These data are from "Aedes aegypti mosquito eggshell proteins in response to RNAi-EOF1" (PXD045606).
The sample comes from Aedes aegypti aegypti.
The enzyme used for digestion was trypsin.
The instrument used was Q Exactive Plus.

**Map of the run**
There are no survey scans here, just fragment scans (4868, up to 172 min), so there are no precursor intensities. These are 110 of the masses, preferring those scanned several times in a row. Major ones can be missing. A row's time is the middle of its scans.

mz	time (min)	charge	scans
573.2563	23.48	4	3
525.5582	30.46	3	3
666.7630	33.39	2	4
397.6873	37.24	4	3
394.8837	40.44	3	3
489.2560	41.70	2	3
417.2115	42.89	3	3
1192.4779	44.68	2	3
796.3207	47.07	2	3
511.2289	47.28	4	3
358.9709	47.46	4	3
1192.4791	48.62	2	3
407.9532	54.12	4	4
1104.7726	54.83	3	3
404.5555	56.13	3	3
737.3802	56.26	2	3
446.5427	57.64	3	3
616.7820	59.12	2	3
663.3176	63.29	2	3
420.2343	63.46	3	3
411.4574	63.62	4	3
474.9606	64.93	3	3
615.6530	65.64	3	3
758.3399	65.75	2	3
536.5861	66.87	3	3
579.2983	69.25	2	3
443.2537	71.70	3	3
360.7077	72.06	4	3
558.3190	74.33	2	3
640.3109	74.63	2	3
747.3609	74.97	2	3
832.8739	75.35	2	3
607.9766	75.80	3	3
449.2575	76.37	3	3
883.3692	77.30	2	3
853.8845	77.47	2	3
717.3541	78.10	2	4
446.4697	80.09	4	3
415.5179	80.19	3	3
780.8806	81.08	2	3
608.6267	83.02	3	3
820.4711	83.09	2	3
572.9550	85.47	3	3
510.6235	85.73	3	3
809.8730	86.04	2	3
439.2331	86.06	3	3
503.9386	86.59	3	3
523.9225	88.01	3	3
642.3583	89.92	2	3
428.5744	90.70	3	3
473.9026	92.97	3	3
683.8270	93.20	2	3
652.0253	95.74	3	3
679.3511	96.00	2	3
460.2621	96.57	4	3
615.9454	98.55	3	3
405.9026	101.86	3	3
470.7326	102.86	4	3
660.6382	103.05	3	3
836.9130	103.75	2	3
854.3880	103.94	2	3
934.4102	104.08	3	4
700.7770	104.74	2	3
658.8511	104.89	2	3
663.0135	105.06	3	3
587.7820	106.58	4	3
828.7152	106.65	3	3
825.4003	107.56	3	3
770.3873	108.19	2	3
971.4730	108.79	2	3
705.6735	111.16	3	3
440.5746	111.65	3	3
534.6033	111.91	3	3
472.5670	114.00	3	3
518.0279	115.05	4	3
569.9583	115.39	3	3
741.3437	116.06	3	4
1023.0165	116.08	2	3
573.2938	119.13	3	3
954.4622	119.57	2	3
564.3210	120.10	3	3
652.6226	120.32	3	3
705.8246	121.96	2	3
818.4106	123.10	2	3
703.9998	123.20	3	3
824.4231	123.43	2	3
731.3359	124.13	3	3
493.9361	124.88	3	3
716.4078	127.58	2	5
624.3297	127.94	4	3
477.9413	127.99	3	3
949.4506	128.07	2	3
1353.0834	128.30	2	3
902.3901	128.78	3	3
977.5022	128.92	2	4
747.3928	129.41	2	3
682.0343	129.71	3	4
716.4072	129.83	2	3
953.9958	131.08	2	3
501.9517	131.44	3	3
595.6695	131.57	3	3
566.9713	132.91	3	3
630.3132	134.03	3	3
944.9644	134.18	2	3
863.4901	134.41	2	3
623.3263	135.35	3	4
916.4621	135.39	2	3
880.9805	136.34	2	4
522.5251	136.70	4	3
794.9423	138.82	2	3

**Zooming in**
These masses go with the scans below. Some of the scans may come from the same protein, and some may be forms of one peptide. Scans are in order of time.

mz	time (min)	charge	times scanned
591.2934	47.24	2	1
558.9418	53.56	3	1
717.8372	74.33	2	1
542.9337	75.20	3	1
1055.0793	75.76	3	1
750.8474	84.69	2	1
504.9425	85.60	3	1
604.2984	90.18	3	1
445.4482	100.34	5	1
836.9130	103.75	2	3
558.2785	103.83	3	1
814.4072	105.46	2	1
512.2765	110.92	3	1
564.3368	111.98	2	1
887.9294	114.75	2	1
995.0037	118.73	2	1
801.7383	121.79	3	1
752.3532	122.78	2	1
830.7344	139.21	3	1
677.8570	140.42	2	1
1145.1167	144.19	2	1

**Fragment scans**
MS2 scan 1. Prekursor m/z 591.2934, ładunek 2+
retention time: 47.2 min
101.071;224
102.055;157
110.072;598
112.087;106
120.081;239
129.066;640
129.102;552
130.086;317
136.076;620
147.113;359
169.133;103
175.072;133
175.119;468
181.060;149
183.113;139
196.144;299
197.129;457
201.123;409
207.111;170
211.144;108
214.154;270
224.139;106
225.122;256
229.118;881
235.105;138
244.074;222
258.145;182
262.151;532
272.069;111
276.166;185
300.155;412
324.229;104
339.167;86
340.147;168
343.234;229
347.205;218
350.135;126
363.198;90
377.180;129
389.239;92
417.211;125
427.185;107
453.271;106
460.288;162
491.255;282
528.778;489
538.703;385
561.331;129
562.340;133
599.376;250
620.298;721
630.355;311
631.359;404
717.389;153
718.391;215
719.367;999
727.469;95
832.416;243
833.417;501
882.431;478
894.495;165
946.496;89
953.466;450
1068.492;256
Peptide matches:
1) LDAYVEQSTR, high, 99%
Explained peaks: y1 +R (175.119) | y2 +T (276.166) | y3 +S (363.198) | y4 +Q (491.255) | y5 +E (620.298) | y6 +V (719.367) | y7 +Y (882.431) | y8 +A (953.466) | y9 +D (1068.492) | b2 +LD (229.118) | b3 +A (300.155) | a2 (201.123) | internal DAY (350.135) | imm(Q) (101.071) | imm(E) (102.055) | imm(R-NH3) (112.087) | imm(Y) (136.076)

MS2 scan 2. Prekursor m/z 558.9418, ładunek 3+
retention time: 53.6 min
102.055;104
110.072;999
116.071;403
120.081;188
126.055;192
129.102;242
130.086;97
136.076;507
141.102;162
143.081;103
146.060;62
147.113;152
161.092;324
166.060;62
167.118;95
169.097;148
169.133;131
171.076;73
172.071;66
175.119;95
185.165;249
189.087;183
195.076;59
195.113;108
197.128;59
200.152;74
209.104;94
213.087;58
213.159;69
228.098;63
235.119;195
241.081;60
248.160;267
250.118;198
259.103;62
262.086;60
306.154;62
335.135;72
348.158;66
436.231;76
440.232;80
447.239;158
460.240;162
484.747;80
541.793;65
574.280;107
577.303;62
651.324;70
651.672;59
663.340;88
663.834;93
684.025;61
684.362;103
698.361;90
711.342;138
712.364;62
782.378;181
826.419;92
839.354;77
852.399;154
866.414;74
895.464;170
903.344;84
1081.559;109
Peptide matches:
1) TSGNYASVIAHNPDTK, high, 99%
Explained peaks: y1 +K (147.113) | y2 +T (248.160) | y4 +PD (460.240) | y5 +N (574.280) | y6 +H (711.342) | y7 +A (782.378) | y8 +I (895.464) | y10 +SV (1081.559) | b2 +TS (189.087) | y1-H2O (129.102) | y1-NH3 (130.086) | y2-NH3 2+ (116.071) | b2-H2O (171.076) | b3-H2O (228.098) | a2 (161.092) | internal GN (172.071) | internal VI-CO (185.165) | internal AH (209.104) | internal PD (213.087) | internal VI (213.159) | internal SGN (259.103) | internal GNY (335.135) | internal IAHN (436.231) | imm(H) (110.072) | imm(Y) (136.076)

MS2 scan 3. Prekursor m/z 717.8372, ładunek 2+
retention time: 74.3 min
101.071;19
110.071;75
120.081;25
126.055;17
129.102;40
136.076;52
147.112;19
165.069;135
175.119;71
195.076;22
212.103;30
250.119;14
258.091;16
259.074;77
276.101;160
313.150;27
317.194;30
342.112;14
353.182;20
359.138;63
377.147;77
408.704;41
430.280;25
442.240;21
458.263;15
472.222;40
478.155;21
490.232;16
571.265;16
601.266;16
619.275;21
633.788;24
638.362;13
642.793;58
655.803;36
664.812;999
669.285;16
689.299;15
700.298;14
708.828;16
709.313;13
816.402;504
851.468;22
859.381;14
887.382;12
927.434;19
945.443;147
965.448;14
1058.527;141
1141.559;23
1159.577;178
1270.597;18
Peptide matches:
1) M(+15.99)QTLEPC(+57.02)ELAAR, high, 99%
Explained peaks: y1 +R (175.119) | y3 +AA (317.194) | y4 +L (430.280) | y7 +PC(+57.02)E (816.402) | y7 2+ (408.704) | y8 +E (945.443) | y9 +L (1058.527) | y10 +T (1159.577) | b2 +M(+15.99)Q (276.101) | b3 +T (377.147) | b4 +L (490.232) | b5 +E (619.275) | y8-H2O (927.434) | y10-H2O (1141.559) | y11-NH3 (1270.597) | b2-CH4SO (212.103) | b2-H2O (258.091) | b2-NH3 (259.074) | b3-CH4SO (313.150) | b3-H2O (359.138) | b4-H2O (472.222) | b5-H2O (601.266) | precursor-H2O 2+ (708.828) | imm(Q) (101.071)

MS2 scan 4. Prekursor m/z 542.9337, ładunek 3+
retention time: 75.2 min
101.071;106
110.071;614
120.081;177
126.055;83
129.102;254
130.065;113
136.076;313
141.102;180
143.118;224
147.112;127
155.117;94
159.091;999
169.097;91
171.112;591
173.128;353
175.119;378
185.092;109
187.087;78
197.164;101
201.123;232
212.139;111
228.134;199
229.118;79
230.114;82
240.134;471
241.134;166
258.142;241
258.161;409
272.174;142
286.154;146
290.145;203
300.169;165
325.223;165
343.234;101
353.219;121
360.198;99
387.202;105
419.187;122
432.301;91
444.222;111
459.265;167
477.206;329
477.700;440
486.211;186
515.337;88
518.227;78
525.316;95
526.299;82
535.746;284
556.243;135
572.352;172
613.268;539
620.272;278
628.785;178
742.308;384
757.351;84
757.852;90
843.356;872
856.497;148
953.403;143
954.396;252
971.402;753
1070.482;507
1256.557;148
Peptide matches:
1) LGSLWVQTEGHEDR, high, 99%
Explained peaks: y1 +R (175.119) | y2 +D (290.145) | y3 +E (419.187) | y4 +H (556.243) | y5 +G (613.268) | y6 +E (742.308) | y7 +T (843.356) | y8 2+ +Q (486.211) | y9 +V (1070.482) | y9 2+ (535.746) | y10 +W (1256.557) | y10 2+ (628.785) | y13 2+ +GSL (757.351) | b2 +LG (171.112) | b3 +S (258.142) | y8-H2O (953.403) | y8-NH3 (954.396) | y8-H2O 2+ (477.206) | y8-NH3 2+ (477.700) | y10-NH3 2+ (620.272) | b3-H2O (240.134) | b4-H2O (353.219) | a2 (143.118) | internal SL-CO (173.128) | internal SL (201.123) | internal VQ (228.134) | internal QT (230.114) | internal WV-CO (258.161) | internal LW-CO (272.174) | internal WV (286.154) | internal LW (300.169) | internal SLW (387.202) | internal GSLW (444.222) | imm(Q) (101.071) | imm(H) (110.071) | imm(W) (159.091) | y13 2+ M+1 (757.852)

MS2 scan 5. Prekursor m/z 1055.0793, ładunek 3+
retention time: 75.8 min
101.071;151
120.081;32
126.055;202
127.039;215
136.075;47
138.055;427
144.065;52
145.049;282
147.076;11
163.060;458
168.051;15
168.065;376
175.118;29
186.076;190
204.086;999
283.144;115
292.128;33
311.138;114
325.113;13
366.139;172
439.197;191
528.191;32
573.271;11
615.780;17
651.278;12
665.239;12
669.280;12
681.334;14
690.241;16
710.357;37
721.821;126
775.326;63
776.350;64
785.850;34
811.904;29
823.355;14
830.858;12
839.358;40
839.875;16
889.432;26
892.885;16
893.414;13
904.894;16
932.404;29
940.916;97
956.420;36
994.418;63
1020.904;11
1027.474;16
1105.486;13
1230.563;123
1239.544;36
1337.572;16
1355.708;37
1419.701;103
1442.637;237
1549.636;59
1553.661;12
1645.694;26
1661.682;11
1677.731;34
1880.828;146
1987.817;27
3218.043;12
Peptide matches:
1) FDTENDDSDDEDDESPSC(+57.02)SSTPTSRAQR, low, 60%
Explained peaks: y1 +R (175.118) | y17 (1880.828) | y17 2+ (940.916) | y17-NH3 2+ (932.404) | imm(Q) (101.071) | imm(F) (120.081)

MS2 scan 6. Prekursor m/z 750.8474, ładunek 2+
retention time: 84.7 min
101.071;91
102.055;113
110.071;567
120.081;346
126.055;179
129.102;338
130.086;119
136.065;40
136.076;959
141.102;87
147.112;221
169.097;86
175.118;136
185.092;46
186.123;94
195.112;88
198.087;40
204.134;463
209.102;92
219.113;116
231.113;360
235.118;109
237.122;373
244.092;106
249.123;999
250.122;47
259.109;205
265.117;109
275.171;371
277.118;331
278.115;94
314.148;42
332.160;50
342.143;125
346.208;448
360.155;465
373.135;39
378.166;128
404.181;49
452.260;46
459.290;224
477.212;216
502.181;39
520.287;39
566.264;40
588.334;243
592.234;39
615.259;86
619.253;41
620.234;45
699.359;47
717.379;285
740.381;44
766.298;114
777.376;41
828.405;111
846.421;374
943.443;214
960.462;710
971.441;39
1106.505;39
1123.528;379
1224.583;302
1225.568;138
Peptide matches:
1) EFTYNEEELAAGK, high, 99%
Explained peaks: y1 +K (147.112) | y2 +G (204.134) | y3 +A (275.171) | y4 +A (346.208) | y5 +L (459.290) | y6 +E (588.334) | y7 +E (717.379) | y8 +E (846.421) | y9 +N (960.462) | y10 +Y (1123.528) | y11 +T (1224.583) | b2 +EF (277.118) | b3 +T (378.166) | y1-H2O (129.102) | y1-NH3 (130.086) | y2-H2O (186.123) | y7-H2O (699.359) | y8-H2O (828.405) | y9-NH3 (943.443) | y10-NH3 (1106.505) | b2-H2O (259.109) | b3-H2O (360.155) | b6-H2O (766.298) | a1 (102.055) | a2 (249.123) | internal TY-CO (237.122) | internal NE (244.092) | internal TY (265.117) | internal YN (278.115) | internal NEE (373.135) | internal NEEE (502.181) | imm(F) (120.081) | imm(Y) (136.076)

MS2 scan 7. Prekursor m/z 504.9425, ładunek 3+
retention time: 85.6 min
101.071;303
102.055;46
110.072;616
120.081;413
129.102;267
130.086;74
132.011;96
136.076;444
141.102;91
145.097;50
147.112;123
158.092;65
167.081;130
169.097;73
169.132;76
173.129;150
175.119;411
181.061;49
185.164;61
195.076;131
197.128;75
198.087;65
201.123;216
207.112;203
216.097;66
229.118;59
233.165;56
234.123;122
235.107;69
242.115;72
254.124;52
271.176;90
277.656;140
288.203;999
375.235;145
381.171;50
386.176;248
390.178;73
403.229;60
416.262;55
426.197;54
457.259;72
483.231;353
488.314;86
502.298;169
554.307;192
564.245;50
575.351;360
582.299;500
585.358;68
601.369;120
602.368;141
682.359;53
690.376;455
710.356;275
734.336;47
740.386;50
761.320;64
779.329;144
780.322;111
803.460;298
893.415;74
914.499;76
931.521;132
Peptide matches:
1) NRDPVQLDSLSIR, high, 99%
Explained peaks: y1 +R (175.119) | y2 +I (288.203) | y3 +S (375.235) | y4 +L (488.314) | y5 +S (575.351) | y6 +D (690.376) | y7 +L (803.460) | y8 +Q (931.521) | b3 +NRD (386.176) | b4 +P (483.231) | b4 2+ (242.115) | b5 +V (582.299) | b6 +Q (710.356) | y1-NH3 (158.092) | y2-NH3 (271.176) | y8-NH3 (914.499) | y8-H2O 2+ (457.259) | b2-NH3 (254.124) | a5 (554.307) | a6 (682.359) | internal PV-CO (169.132) | internal SL-CO (173.129) | internal PV (197.128) | internal SL (201.123) | internal LD (229.118) | imm(Q) (101.071)

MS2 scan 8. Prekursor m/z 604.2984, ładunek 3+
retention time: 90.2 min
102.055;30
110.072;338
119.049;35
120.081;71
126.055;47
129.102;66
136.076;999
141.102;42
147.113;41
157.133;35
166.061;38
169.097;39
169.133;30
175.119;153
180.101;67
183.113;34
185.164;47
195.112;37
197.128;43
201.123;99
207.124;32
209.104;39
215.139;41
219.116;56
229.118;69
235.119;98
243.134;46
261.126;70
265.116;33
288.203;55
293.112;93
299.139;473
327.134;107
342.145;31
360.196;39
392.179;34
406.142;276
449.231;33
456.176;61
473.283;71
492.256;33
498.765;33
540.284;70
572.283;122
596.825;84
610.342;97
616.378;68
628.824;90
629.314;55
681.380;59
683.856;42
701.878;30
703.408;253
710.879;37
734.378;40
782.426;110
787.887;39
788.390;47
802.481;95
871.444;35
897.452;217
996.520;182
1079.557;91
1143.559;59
Peptide matches:
1) YYEVIM(+15.99)VDTAHNAIR, high, 99%
Explained peaks: y1 +R (175.119) | y2 +I (288.203) | y4 +NA (473.283) | y5 +H (610.342) | y6 +A (681.380) | y7 +T (782.426) | y8 +D (897.452) | y8 2+ (449.231) | y9 +V (996.520) | y9 2+ (498.765) | y10 +M(+15.99) (1143.559) | y10 2+ (572.283) | y11 2+ +I (628.824) | b2 +YY (327.134) | b3 +E (456.176) | y10-CH4SO (1079.557) | y10-CH4SO 2+ (540.284) | y11-CH4SO 2+ (596.825) | a2 (299.139) | internal EV-CO (201.123) | internal AH (209.104) | internal EV (229.118) | internal IM(+15.99) (261.126) | internal YE-CO (265.116) | internal YE (293.112) | internal VIM(+15.99) (360.196) | internal YEV (392.179) | imm(E) (102.055) | imm(H) (110.072) | imm(Y) (136.076)

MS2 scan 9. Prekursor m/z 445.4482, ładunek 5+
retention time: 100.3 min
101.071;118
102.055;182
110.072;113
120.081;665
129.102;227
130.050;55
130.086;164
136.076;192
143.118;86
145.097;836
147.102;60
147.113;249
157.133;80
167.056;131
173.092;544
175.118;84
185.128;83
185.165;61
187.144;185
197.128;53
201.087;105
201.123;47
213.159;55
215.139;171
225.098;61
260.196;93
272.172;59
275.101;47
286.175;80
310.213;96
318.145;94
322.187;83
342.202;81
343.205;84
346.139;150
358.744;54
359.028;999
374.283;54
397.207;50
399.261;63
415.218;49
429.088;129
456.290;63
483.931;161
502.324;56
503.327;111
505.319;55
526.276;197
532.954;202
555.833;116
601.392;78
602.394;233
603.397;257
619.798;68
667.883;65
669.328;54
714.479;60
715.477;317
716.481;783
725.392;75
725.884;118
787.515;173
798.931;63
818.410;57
Peptide matches:
1) LTIAEVFDSHTGKPRPDVLK, high, 99%
Explained peaks: y1 +K (147.113) | y2 +L (260.196) | y5 2+ +PDV (286.175) | y10 2+ (555.833) | y12 2+ +SH (667.883) | y13 2+ +D (725.392) | y13 3+ (483.931) | y14 2+ +F (798.931) | y14 3+ (532.954) | b2 +LT (215.139) | b4 +IA (399.261) | y1-H2O (129.102) | y1-NH3 (130.086) | b2-H2O (197.128) | b3-H2O (310.213) | a2 (187.144) | internal TIAE (415.218) | imm(E) (102.055) | imm(H) (110.072) | imm(F) (120.081)

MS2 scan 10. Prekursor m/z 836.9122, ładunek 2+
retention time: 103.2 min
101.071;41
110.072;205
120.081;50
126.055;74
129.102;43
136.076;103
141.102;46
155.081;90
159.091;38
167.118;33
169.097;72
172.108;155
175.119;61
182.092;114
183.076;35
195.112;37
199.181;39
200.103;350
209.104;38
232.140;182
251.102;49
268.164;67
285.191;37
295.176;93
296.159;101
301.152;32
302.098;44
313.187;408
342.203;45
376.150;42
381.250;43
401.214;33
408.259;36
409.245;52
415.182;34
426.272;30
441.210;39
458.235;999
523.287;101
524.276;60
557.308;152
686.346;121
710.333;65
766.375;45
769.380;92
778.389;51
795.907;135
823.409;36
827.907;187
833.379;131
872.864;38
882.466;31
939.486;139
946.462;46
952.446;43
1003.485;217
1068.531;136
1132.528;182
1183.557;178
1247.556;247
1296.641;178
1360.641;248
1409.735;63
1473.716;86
Peptide matches:
1) QAILDEGLM(+15.99)EVPEGR, high, 99%
Explained peaks: y1 +R (175.119) | y2 +G (232.140) | y4 +PE (458.235) | y5 +V (557.308) | y6 +E (686.346) | y7 +M(+15.99) (833.379) | y8 +L (946.462) | y9 +G (1003.485) | y10 +E (1132.528) | y11 +D (1247.556) | y12 +L (1360.641) | y13 +I (1473.716) | b2 +QA (200.103) | b3 +I (313.187) | b4 +L (426.272) | y4-NH3 (441.210) | y7-CH4SO (769.380) | y8-CH4SO (882.466) | y9-CH4SO (939.486) | y10-CH4SO (1068.531) | y11-CH4SO (1183.557) | y12-CH4SO (1296.641) | b2-H2O (182.092) | b2-NH3 (183.076) | b3-H2O (295.176) | b3-NH3 (296.159) | b4-H2O (408.259) | b4-NH3 (409.245) | b5-H2O (523.287) | b5-NH3 (524.276) | b7-NH3 (710.333) | a1 (101.071) | a2 (172.108) | a3 (285.191) | precursor-H2O 2+ (827.907) | internal DEG (302.098) | internal ILD (342.203) | internal M(+15.99)EV (376.150) | internal LDEG (415.182)

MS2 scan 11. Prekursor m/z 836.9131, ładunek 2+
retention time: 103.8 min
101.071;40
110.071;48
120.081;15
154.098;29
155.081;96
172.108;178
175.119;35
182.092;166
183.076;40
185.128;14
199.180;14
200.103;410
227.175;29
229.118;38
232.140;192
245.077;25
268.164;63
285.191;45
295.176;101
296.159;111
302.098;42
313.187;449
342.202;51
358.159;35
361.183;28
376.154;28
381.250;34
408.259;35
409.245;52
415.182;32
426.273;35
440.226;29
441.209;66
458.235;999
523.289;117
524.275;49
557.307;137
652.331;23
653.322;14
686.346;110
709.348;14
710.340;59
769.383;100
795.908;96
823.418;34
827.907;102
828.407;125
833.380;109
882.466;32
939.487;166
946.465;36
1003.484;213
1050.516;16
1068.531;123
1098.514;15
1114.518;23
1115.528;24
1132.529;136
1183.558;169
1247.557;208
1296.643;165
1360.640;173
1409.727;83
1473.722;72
The same precursor as scan 10. The peaks in common include that scan's y6, y7, y8, y9, y10, y11, y12 and y13.
Peptide matches:
1) QAILDEGLM(+15.99)EVPEGR, high, 99%
Explained peaks: y1 +R (175.119) | y2 +G (232.140) | y3 +E (361.183) | y4 +P (458.235) | y5 +V (557.307) | y6 +E (686.346) | y7 +M(+15.99) (833.380) | y8 +L (946.465) | y9 +G (1003.484) | y10 +E (1132.529) | y11 +D (1247.557) | y12 +L (1360.640) | y13 +I (1473.722) | b2 +QA (200.103) | b3 +I (313.187) | b4 +L (426.273) | y4-H2O (440.226) | y4-NH3 (441.209) | y7-CH4SO (769.383) | y8-CH4SO (882.466) | y9-CH4SO (939.487) | y10-CH4SO (1068.531) | y10-H2O (1114.518) | y11-CH4SO (1183.558) | y12-CH4SO (1296.643) | y13-CH4SO (1409.727) | b2-H2O (182.092) | b2-NH3 (183.076) | b3-H2O (295.176) | b3-NH3 (296.159) | b4-H2O (408.259) | b4-NH3 (409.245) | b5-H2O (523.289) | b5-NH3 (524.275) | b6-H2O (652.331) | b7-H2O (709.348) | b7-NH3 (710.340) | b8-NH3 (823.418) | b10-H2O (1098.514) | a1 (101.071) | a2 (172.108) | a3 (285.191) | precursor-H2O 2+ (827.907) | precursor-NH3 2+ (828.407) | internal AI (185.128) | internal IL-CO (199.180) | internal IL (227.175) | internal LD (229.118) | internal DE (245.077) | internal DEG (302.098) | internal ILD (342.202) | internal LDE (358.159) | internal M(+15.99)EV (376.154) | internal LDEG (415.182) | y10-H2O M+1 (1115.528)

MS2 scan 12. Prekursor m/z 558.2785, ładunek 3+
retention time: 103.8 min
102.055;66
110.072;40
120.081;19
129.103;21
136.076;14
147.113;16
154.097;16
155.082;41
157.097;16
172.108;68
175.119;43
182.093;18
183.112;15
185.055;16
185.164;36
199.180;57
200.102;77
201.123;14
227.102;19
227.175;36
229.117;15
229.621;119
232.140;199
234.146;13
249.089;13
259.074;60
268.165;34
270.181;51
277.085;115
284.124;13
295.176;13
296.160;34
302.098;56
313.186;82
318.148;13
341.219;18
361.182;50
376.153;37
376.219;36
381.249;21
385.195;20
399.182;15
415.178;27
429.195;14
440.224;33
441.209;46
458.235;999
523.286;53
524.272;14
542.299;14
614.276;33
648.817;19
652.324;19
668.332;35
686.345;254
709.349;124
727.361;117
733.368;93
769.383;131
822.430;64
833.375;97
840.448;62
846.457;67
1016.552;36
The same neutral mass as scan 11, at another charge and at about the same time. Shared peaks include that scan's b2, b3, y1, y2, y3, y4, y6 and y7.
Peptide matches:
1) QAILDEGLM(+15.99)EVPEGR, high, 99%
Explained peaks: y1 +R (175.119) | y2 +G (232.140) | y3 +E (361.182) | y4 +P (458.235) | y4 2+ (229.621) | y6 +EV (686.345) | y7 +M(+15.99) (833.375) | b2 +QA (200.102) | b3 +I (313.186) | b7 (727.361) | b8 +L (840.448) | y4-H2O (440.224) | y4-NH3 (441.209) | y6-H2O (668.332) | y7-CH4SO (769.383) | b2-H2O (182.093) | b3-H2O (295.176) | b3-NH3 (296.160) | b5-H2O (523.286) | b5-NH3 (524.272) | b6-H2O (652.324) | b7-H2O (709.349) | b8-H2O (822.430) | a2 (172.108) | internal IL-CO (199.180) | internal LD-CO (201.123) | internal PE (227.102) | internal IL (227.175) | internal LD (229.117) | internal M(+15.99)E-CO (249.089) | internal M(+15.99)E-H2O (259.074) | internal M(+15.99)E (277.085) | internal PEG (284.124) | internal DEG (302.098) | internal GLM(+15.99) (318.148) | internal M(+15.99)EV (376.153) | internal LDEG (415.178) | imm(E) (102.055)

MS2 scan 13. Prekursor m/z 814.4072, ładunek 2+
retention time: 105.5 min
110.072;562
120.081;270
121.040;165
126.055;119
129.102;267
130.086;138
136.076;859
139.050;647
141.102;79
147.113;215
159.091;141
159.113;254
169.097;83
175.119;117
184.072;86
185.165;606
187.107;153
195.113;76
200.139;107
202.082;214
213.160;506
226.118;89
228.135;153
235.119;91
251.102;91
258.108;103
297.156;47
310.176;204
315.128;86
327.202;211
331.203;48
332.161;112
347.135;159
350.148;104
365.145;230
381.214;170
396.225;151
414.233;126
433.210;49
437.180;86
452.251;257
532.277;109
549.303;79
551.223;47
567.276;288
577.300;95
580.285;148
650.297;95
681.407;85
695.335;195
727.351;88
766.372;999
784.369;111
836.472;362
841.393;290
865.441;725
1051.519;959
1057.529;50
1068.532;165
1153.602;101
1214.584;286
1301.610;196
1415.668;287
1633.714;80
Peptide matches:
1) VLNSYWVAQDAAYK, high, 99%
Explained peaks: y1 +K (147.113) | y2 +Y (310.176) | y3 +A (381.214) | y4 +A (452.251) | y5 +D (567.276) | y6 +Q (695.335) | y7 +A (766.372) | y8 +V (865.441) | y9 +W (1051.519) | y10 +Y (1214.584) | y11 +S (1301.610) | y12 +N (1415.668) | b2 +VL (213.160) | b3 +N (327.202) | b4 +S (414.233) | b5 +Y (577.300) | y1-H2O (129.102) | y1-NH3 (130.086) | b4-H2O (396.225) | a2 (185.165) | a5 (549.303) | internal NS-H2O (184.072) | internal LN-CO (200.139) | internal NS (202.082) | internal LN (228.135) | internal SY (251.102) | internal DAA (258.108) | internal AQD (315.128) | internal NSY-H2O (347.135) | internal YW (350.148) | internal NSY (365.145) | internal SYW (437.180) | internal NSYW (551.223) | imm(Y) (136.076) | imm(W) (159.091)

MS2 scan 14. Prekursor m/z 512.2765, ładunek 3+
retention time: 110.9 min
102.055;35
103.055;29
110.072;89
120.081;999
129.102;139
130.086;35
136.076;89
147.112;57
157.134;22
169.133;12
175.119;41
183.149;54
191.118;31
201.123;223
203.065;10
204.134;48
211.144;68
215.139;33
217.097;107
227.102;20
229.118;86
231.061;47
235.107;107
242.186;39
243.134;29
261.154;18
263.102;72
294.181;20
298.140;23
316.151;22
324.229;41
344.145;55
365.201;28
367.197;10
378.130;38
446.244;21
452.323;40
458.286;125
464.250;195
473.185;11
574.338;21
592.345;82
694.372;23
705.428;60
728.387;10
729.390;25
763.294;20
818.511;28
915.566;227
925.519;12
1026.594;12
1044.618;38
Peptide matches:
1) FDDIEPLLKPYGK, high, 99%
Explained peaks: y1 +K (147.112) | y2 +G (204.134) | y3 +Y (367.197) | y4 +P (464.250) | y5 +K (592.345) | y6 +L (705.428) | y7 +L (818.511) | y8 +P (915.566) | y8 2+ (458.286) | y12 2+ (694.372) | b2 +FD (263.102) | b3 +D (378.130) | y1-H2O (129.102) | y1-NH3 (130.086) | y9-H2O (1026.594) | a2 (235.107) | internal PL-CO (183.149) | internal DI-CO (201.123) | internal DD-CO (203.065) | internal PL (211.144) | internal IE-CO (215.139) | internal EP (227.102) | internal DI (229.118) | internal DD (231.061) | internal LK (242.186) | internal IE (243.134) | internal PLL (324.229) | internal DDI (344.145) | internal PLLK (452.323) | internal DDIE (473.185) | imm(E) (102.055) | imm(F) (120.081) | imm(Y) (136.076)

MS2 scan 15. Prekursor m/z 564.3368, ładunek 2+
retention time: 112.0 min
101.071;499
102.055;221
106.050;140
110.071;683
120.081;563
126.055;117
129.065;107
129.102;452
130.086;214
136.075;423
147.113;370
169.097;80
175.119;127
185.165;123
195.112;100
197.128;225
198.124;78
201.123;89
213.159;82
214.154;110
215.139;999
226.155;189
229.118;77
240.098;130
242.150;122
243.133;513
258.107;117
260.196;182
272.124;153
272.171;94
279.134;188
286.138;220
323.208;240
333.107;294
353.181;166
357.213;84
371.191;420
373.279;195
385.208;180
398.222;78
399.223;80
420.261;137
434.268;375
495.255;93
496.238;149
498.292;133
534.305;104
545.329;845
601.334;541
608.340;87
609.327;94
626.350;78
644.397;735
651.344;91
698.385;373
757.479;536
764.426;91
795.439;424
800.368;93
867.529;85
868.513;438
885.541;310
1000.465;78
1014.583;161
Peptide matches:
1) LEQLVGDLIK, high, 99%
Explained peaks: y1 +K (147.113) | y2 +I (260.196) | y3 +L (373.279) | y5 +GD (545.329) | y6 +V (644.397) | y7 +L (757.479) | y8 +Q (885.541) | y9 +E (1014.583) | b2 +LE (243.133) | b3 +Q (371.191) | y1-H2O (129.102) | y1-NH3 (130.086) | y8-H2O (867.529) | y8-NH3 (868.513) | y8-H2O 2+ (434.268) | b3-H2O (353.181) | a2 (215.139) | internal LV-CO (185.165) | internal DL-CO (201.123) | internal LV (213.159) | internal QL-CO (214.154) | internal DL (229.118) | internal EQ-H2O (240.098) | internal QL (242.150) | internal EQ (258.107) | internal VGD (272.124) | internal GDL (286.138) | internal LVGD (385.208) | internal GDLI (399.223) | imm(Q) (101.071) | imm(E) (102.055)

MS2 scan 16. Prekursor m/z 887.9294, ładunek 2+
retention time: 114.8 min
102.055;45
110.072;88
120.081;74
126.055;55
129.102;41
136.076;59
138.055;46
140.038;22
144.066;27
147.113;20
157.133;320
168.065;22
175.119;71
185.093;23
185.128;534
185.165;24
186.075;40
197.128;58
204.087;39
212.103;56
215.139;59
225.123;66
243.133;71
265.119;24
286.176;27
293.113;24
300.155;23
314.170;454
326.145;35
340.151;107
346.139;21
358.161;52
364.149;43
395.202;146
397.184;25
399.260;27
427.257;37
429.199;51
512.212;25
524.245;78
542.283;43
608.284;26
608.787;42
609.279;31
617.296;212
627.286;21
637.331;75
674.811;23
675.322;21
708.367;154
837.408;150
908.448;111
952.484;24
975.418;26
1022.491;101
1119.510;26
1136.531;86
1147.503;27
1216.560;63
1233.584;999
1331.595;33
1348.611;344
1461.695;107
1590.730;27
Peptide matches:
1) ALEIDPNNAEALEGYR, high, 99%
Explained peaks: y1 +R (175.119) | y3 +GY (395.202) | y4 +E (524.245) | y5 +L (637.331) | y6 +A (708.367) | y7 +E (837.408) | y8 +A (908.448) | y9 +N (1022.491) | y10 +N (1136.531) | y11 +P (1233.584) | y11 2+ (617.296) | y12 +D (1348.611) | y12 2+ (674.811) | y13 +I (1461.695) | y14 +E (1590.730) | b2 +AL (185.128) | b3 +E (314.170) | b4 +I (427.257) | b5 +D (542.283) | y10-NH3 (1119.510) | y11-NH3 (1216.560) | y11-NH3 2+ (608.787) | y12-NH3 (1331.595) | a2 (157.133) | a3 (286.176) | a4 (399.260) | internal PN (212.103) | internal LE-CO (215.139) | internal LE-H2O (225.123) | internal LE (243.133) | internal LEG (300.155) | internal PNN (326.145) | internal EID-H2O (340.151) | internal EID (358.161) | internal PNNA (397.184) | imm(E) (102.055) | imm(Y) (136.076)

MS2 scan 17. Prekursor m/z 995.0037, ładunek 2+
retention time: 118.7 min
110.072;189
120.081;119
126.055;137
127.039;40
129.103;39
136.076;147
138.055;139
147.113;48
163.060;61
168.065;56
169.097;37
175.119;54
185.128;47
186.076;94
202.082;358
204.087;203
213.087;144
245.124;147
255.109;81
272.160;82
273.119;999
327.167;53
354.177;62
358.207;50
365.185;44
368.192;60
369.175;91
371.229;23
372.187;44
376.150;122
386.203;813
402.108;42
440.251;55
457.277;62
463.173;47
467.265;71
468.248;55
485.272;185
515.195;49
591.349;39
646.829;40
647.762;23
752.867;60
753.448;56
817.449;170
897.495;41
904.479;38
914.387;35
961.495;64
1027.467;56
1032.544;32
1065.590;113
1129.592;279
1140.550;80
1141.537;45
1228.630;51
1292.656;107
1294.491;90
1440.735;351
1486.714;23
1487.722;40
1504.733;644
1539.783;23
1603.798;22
Peptide matches:
1) NSALVPDYPAGSPELIM(+15.99)AK, high, 99%
Explained peaks: y1 +K (147.113) | y3 +M(+15.99)A (365.185) | y5 +LI (591.349) | y7 +PE (817.449) | y8 +S (904.479) | y9 +G (961.495) | y10 +A (1032.544) | y11 +P (1129.592) | y12 +Y (1292.656) | y12 2+ (646.829) | y14 +PD (1504.733) | y14 2+ (752.867) | y15 +V (1603.798) | b2 +NS (202.082) | b3 +A (273.119) | b4 +L (386.203) | b5 +V (485.272) | y1-H2O (129.103) | y7-CH4SO (753.448) | y11-CH4SO (1065.590) | y14-CH4SO (1440.735) | y14-H2O (1486.714) | b3-H2O (255.109) | b4-H2O (368.192) | b4-NH3 (369.175) | b5-H2O (467.265) | b5-NH3 (468.248) | a3 (245.124) | a4 (358.207) | a5 (457.277) | internal PA (169.097) | internal AL (185.128) | internal PD (213.087) | internal SAL (272.160) | internal SALV (371.229) | internal PDY (376.150) | imm(Y) (136.076) | y14-H2O M+1 (1487.722)

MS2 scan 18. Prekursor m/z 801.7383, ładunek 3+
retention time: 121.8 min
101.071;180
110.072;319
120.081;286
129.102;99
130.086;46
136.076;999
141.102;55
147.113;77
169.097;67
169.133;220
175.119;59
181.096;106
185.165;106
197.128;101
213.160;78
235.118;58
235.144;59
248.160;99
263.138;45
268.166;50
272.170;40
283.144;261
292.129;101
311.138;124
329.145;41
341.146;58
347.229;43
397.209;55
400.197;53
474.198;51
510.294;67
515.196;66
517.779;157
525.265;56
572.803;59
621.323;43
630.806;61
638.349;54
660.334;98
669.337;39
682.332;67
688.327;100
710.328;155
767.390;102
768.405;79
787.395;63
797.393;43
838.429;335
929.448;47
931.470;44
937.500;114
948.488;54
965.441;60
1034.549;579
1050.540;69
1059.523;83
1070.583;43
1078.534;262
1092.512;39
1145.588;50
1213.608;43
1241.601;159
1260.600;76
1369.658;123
Peptide matches:
1) YFYVHPTGLYQPVAEQYVTK, high, 99%
Explained peaks: y1 +K (147.113) | y2 +T (248.160) | y3 +V (347.229) | y4 +Y (510.294) | y5 +Q (638.349) | y6 +E (767.390) | y7 +A (838.429) | y8 +V (937.500) | y9 +P (1034.549) | y9 2+ (517.779) | b2 +YF (311.138) | b3 +Y (474.198) | b5 +VH (710.328) | b8 +PTG (965.441) | b9 +L (1078.534) | b10 +Y (1241.601) | b11 +Q (1369.658) | y1-H2O (129.102) | y1-NH3 (130.086) | y5-NH3 (621.323) | y10-NH3 (1145.588) | y10-H2O 2+ (572.803) | a2 (283.144) | a5 (682.332) | a9 (1050.540) | a10 (1213.608) | internal PV-CO (169.133) | internal PV (197.128) | internal HP (235.118) | internal YV-CO (235.144) | internal YV (263.138) | internal PVA (268.166) | internal YQ (292.129) | internal AEQ (329.145) | internal PVAE (397.209) | internal YVH (400.197) | internal PVAEQ (525.265) | internal PTGLYQ (660.334) | internal PVAEQY (688.327) | imm(Q) (101.071) | imm(H) (110.072) | imm(F) (120.081) | imm(Y) (136.076)

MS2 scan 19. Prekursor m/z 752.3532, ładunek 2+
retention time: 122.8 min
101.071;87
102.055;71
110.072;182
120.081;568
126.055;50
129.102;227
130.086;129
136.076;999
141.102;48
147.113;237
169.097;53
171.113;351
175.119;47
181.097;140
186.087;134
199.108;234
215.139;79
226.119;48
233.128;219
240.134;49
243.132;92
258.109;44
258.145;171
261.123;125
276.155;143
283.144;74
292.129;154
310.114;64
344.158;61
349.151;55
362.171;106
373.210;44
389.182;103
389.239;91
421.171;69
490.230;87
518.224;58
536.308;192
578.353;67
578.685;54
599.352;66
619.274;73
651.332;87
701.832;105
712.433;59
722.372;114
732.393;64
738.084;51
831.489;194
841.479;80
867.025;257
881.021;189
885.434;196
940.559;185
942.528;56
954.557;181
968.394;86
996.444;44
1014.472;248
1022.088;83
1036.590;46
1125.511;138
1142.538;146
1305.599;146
Peptide matches:
1) TPYQEYADFLEK, high, 99%
Explained peaks: y1 +K (147.113) | y2 +E (276.155) | y3 +L (389.239) | y4 +F (536.308) | y5 +D (651.332) | y6 +A (722.372) | y7 +Y (885.434) | y8 +E (1014.472) | y9 +Q (1142.538) | y10 +Y (1305.599) | y11 2+ +P (701.832) | b2 +TP (199.108) | b3 +Y (362.171) | b4 +Q (490.230) | b5 +E (619.274) | b8 +YAD (968.394) | y1-H2O (129.102) | y1-NH3 (130.086) | y2-H2O (258.145) | y9-NH3 (1125.511) | b2-H2O (181.097) | b3-H2O (344.158) | a2 (171.113) | internal LE-CO (215.139) | internal PY-CO (233.128) | internal LE (243.132) | internal QE (258.109) | internal PY (261.123) | internal YQ (292.129) | internal PYQ (389.182) | internal YQE (421.171) | internal PYQE (518.224) | imm(Q) (101.071) | imm(E) (102.055) | imm(F) (120.081) | imm(Y) (136.076)

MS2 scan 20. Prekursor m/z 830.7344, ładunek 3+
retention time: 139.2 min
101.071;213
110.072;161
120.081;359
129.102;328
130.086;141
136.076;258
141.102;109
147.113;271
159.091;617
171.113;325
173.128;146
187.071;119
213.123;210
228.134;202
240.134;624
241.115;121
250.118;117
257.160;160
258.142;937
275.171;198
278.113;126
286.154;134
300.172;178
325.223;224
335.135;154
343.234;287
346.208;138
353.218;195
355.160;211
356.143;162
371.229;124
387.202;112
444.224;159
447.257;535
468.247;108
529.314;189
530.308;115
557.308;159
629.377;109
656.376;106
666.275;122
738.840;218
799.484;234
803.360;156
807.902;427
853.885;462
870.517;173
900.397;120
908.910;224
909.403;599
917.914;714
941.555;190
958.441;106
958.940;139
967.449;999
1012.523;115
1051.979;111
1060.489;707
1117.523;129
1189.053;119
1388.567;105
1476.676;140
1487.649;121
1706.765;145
Peptide matches:
1) LGSLWVQTEGYEDRFFDTAQK, high, 99%
Explained peaks: y1 +K (147.113) | y2 +Q (275.171) | y3 +A (346.208) | y4 +T (447.257) | y8 (1012.523) | y12 (1476.676) | y12 2+ (738.840) | y13 2+ +E (803.360) | y14 +T (1706.765) | y14 2+ (853.885) | y15 2+ +Q (917.914) | y16 2+ +V (967.449) | y17 2+ +W (1060.489) | y20 2+ +GSL (1189.053) | b2 +LG (171.113) | b3 +S (258.142) | b4 +L (371.229) | b5 +W (557.308) | b6 +V (656.376) | y1-H2O (129.102) | y1-NH3 (130.086) | y2-H2O (257.160) | y15-H2O 2+ (908.910) | y15-NH3 2+ (909.403) | y16-H2O 2+ (958.441) | y16-NH3 2+ (958.940) | y17-NH3 2+ (1051.979) | b3-H2O (240.134) | b4-H2O (353.218) | a4 (343.234) | a5 (529.314) | internal EG (187.071) | internal VQ (228.134) | internal WV (286.154) | internal LW (300.172) | internal SLW (387.202) | internal GSLW (444.224) | imm(Q) (101.071) | imm(F) (120.081) | imm(Y) (136.076) | imm(W) (159.091)
Another precursor seems to contribute: NYGVPNHSGSYFQVAAGLVLNQR (3+), giving b2 (278.113) | b3 (335.135) | y4 (530.308) | y5 (629.377) | y8 (870.517) | y9 (941.555)

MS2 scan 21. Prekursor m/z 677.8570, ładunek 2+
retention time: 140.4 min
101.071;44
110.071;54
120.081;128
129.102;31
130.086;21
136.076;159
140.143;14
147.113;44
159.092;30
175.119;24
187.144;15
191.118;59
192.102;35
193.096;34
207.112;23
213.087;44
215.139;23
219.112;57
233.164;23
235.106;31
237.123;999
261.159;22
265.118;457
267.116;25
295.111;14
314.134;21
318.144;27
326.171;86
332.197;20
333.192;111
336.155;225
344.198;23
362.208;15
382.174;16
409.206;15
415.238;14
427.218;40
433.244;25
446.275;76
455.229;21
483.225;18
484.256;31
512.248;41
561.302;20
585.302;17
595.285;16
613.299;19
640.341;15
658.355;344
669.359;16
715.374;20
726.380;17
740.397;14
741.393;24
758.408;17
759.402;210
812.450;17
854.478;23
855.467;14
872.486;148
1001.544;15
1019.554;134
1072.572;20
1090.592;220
Peptide matches:
1) TYAFLTPDLWK, high, 99%
Explained peaks: y1 +K (147.113) | y2 +W (333.192) | y3 +L (446.275) | y4 +D (561.302) | y5 +P (658.355) | y6 +T (759.402) | y7 +L (872.486) | y8 +F (1019.554) | y9 +A (1090.592) | b2 +TY (265.118) | b3 +A (336.155) | b4 +F (483.225) | y1-H2O (129.102) | y1-NH3 (130.086) | y5-H2O (640.341) | y6-H2O (741.393) | y7-H2O (854.478) | y7-NH3 (855.467) | y8-H2O (1001.544) | y9-H2O (1072.572) | b3-H2O (318.144) | a2 (237.123) | a4 (455.229) | internal LT-CO (187.144) | internal AF-CO (191.118) | internal YA-CO (207.112) | internal PD (213.087) | internal LT (215.139) | internal AF (219.112) | internal FL-CO (233.164) | internal YA (235.106) | internal FL (261.159) | internal TPD (314.134) | internal PDL (326.171) | internal AFL (332.197) | internal FLT-H2O (344.198) | internal FLT (362.208) | internal YAF (382.174) | internal LTPD (427.218) | internal AFLT (433.244) | internal PDLW (512.248) | imm(F) (120.081) | imm(Y) (136.076) | imm(W) (159.092)

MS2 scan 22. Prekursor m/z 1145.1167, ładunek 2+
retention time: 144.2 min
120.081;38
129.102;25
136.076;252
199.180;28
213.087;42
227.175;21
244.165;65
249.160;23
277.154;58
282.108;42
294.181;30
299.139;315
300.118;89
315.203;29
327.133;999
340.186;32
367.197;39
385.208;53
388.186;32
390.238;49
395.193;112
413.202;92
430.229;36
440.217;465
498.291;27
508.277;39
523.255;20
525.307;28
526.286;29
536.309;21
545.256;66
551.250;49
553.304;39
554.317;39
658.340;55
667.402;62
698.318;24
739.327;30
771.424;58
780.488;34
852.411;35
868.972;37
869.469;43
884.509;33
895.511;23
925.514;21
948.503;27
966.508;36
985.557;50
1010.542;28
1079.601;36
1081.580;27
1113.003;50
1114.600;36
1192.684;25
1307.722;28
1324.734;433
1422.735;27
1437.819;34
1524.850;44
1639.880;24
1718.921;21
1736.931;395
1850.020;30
Peptide matches:
1) YYILPDSLPLETLLIDDAPK, high, 99%
Explained peaks: y2 +PK (244.165) | y3 +A (315.203) | y4 +D (430.229) | y5 +D (545.256) | y6 +I (658.340) | y7 +L (771.424) | y8 +L (884.509) | y9 +T (985.557) | y10 +E (1114.600) | y12 +PL (1324.734) | y13 +L (1437.819) | y14 +S (1524.850) | y15 +D (1639.880) | y16 +P (1736.931) | y16 2+ (868.972) | y17 +L (1850.020) | y17 2+ (925.514) | b2 +YY (327.133) | b3 +I (440.217) | b4 +L (553.304) | b7 +PDS (852.411) | y1-H2O (129.102) | y4-NH3 (413.202) | y16-H2O (1718.921) | a2 (299.139) | a4 (525.307) | internal IL-CO (199.180) | internal PD (213.087) | internal IL (227.175) | internal YI-CO (249.160) | internal YI (277.154) | internal PDS-H2O (282.108) | internal PDS (300.118) | internal PLE (340.186) | internal YIL (390.238) | internal PLETL (554.317) | internal PLETLL (667.402) | imm(Y) (136.076) | y16 2+ M+1 (869.469)

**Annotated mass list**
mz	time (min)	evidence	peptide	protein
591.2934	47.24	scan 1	LDAYVEQSTR	V-type proton ATPase subunit C (Q17AU2)
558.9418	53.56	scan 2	TSGNYASVIAHNPDTK	Large ribosomal subunit protein uL2 (Q17ML8)
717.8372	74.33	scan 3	M(+15.99)QTLEPC(+57.02)ELAAR	AAEL000821-PA (Q17N18)
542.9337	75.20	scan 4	LGSLWVQTEGHEDR	a variant or close relative of AAEL000821-PA (Q17N18)
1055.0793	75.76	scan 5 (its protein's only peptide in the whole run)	FDTENDDSDDEDDESPSC(+57.02)SSTPTSRAQR (uncertain)	AAEL013090-PA (A0A1S4FY42), if the peptide is right (rests on one peptide)
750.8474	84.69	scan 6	EFTYNEEELAAGK	V-type proton ATPase subunit C (Q17AU2)
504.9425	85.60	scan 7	NRDPVQLDSLSIR	Small nuclear ribonucleoprotein Sm D1 (A0A903TPH2)
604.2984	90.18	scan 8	YYEVIM(+15.99)VDTAHNAIR	Ribosomal protein L15 (A0A0N8ES04)
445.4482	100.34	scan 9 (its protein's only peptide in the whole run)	LTIAEVFDSHTGKPRPDVLK	Serine/threonine-protein phosphatase (A0A6I8TTT7) (rests on one peptide)
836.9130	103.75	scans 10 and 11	QAILDEGLM(+15.99)EVPEGR	AAEL000821-PA (Q17N18)
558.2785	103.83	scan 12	QAILDEGLM(+15.99)EVPEGR	AAEL000821-PA (Q17N18)
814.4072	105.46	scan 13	VLNSYWVAQDAAYK	Ribosomal protein L15 (A0A0N8ES04)
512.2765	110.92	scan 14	FDDIEPLLKPYGK	Putative igf-ii mrna-binding protein imp (A0A0P6IX28)
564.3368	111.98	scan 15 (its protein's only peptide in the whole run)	LEQLVGDLIK	Putative heat shock 70 kDa protein cognate 5 (A0A0P6IUV3) (rests on one peptide)
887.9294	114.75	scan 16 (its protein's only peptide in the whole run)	ALEIDPNNAEALEGYR	Stress-induced-phosphoprotein 1 (A0A1S4F732) (rests on one peptide)
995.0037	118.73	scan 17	NSALVPDYPAGSPELIM(+15.99)AK	Carboxylic ester hydrolase (A0A6I8TAK2)
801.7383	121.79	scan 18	YFYVHPTGLYQPVAEQYVTK	Carboxylic ester hydrolase (A0A6I8TAK2)
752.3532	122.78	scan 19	TPYQEYADFLEK	Small ribosomal subunit protein uS5 (A6KVU4)
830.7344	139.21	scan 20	LGSLWVQTEGYEDRFFDTAQK	AAEL000821-PA (Q17N18)
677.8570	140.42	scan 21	TYAFLTPDLWK	Small ribosomal subunit protein uS5 (A6KVU4)
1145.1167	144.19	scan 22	YYILPDSLPLETLLIDDAPK	Small nuclear ribonucleoprotein Sm D1 (A0A903TPH2)

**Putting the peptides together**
- Scans 1 and 6: 2 peptides of V-type proton ATPase subunit C (AaeL_AAEL005173, Q17AU2). These scans cover residues 61-70 and 560-572 of its 695 residues.
- Scans 3, 4, 10, 11, 12 and 20: 4 peptides of AAEL000821-PA (AaeL_AAEL000821, Q17N18) or of its close relatives.
- Scans 7 and 22: 2 peptides of Small nuclear ribonucleoprotein Sm D1 (5570336, A0A903TPH2). These scans cover residues 49-61 and 67-86 of its 126 residues.
- Scans 8 and 13: 2 peptides of Ribosomal protein L15 (A0A0N8ES04). These scans cover residues 115-143 of its 211 residues.
- Scans 17 and 18: 2 peptides of Carboxylic ester hydrolase (5566144, A0A6I8TAK2). These scans cover residues 315-334 and 497-515 of its 579 residues.
- Scans 19 and 21: 2 peptides of Small ribosomal subunit protein uS5 (AaeL_AAEL010168, A6KVU4). These scans cover residues 236-246 and 253-264 of its 275 residues.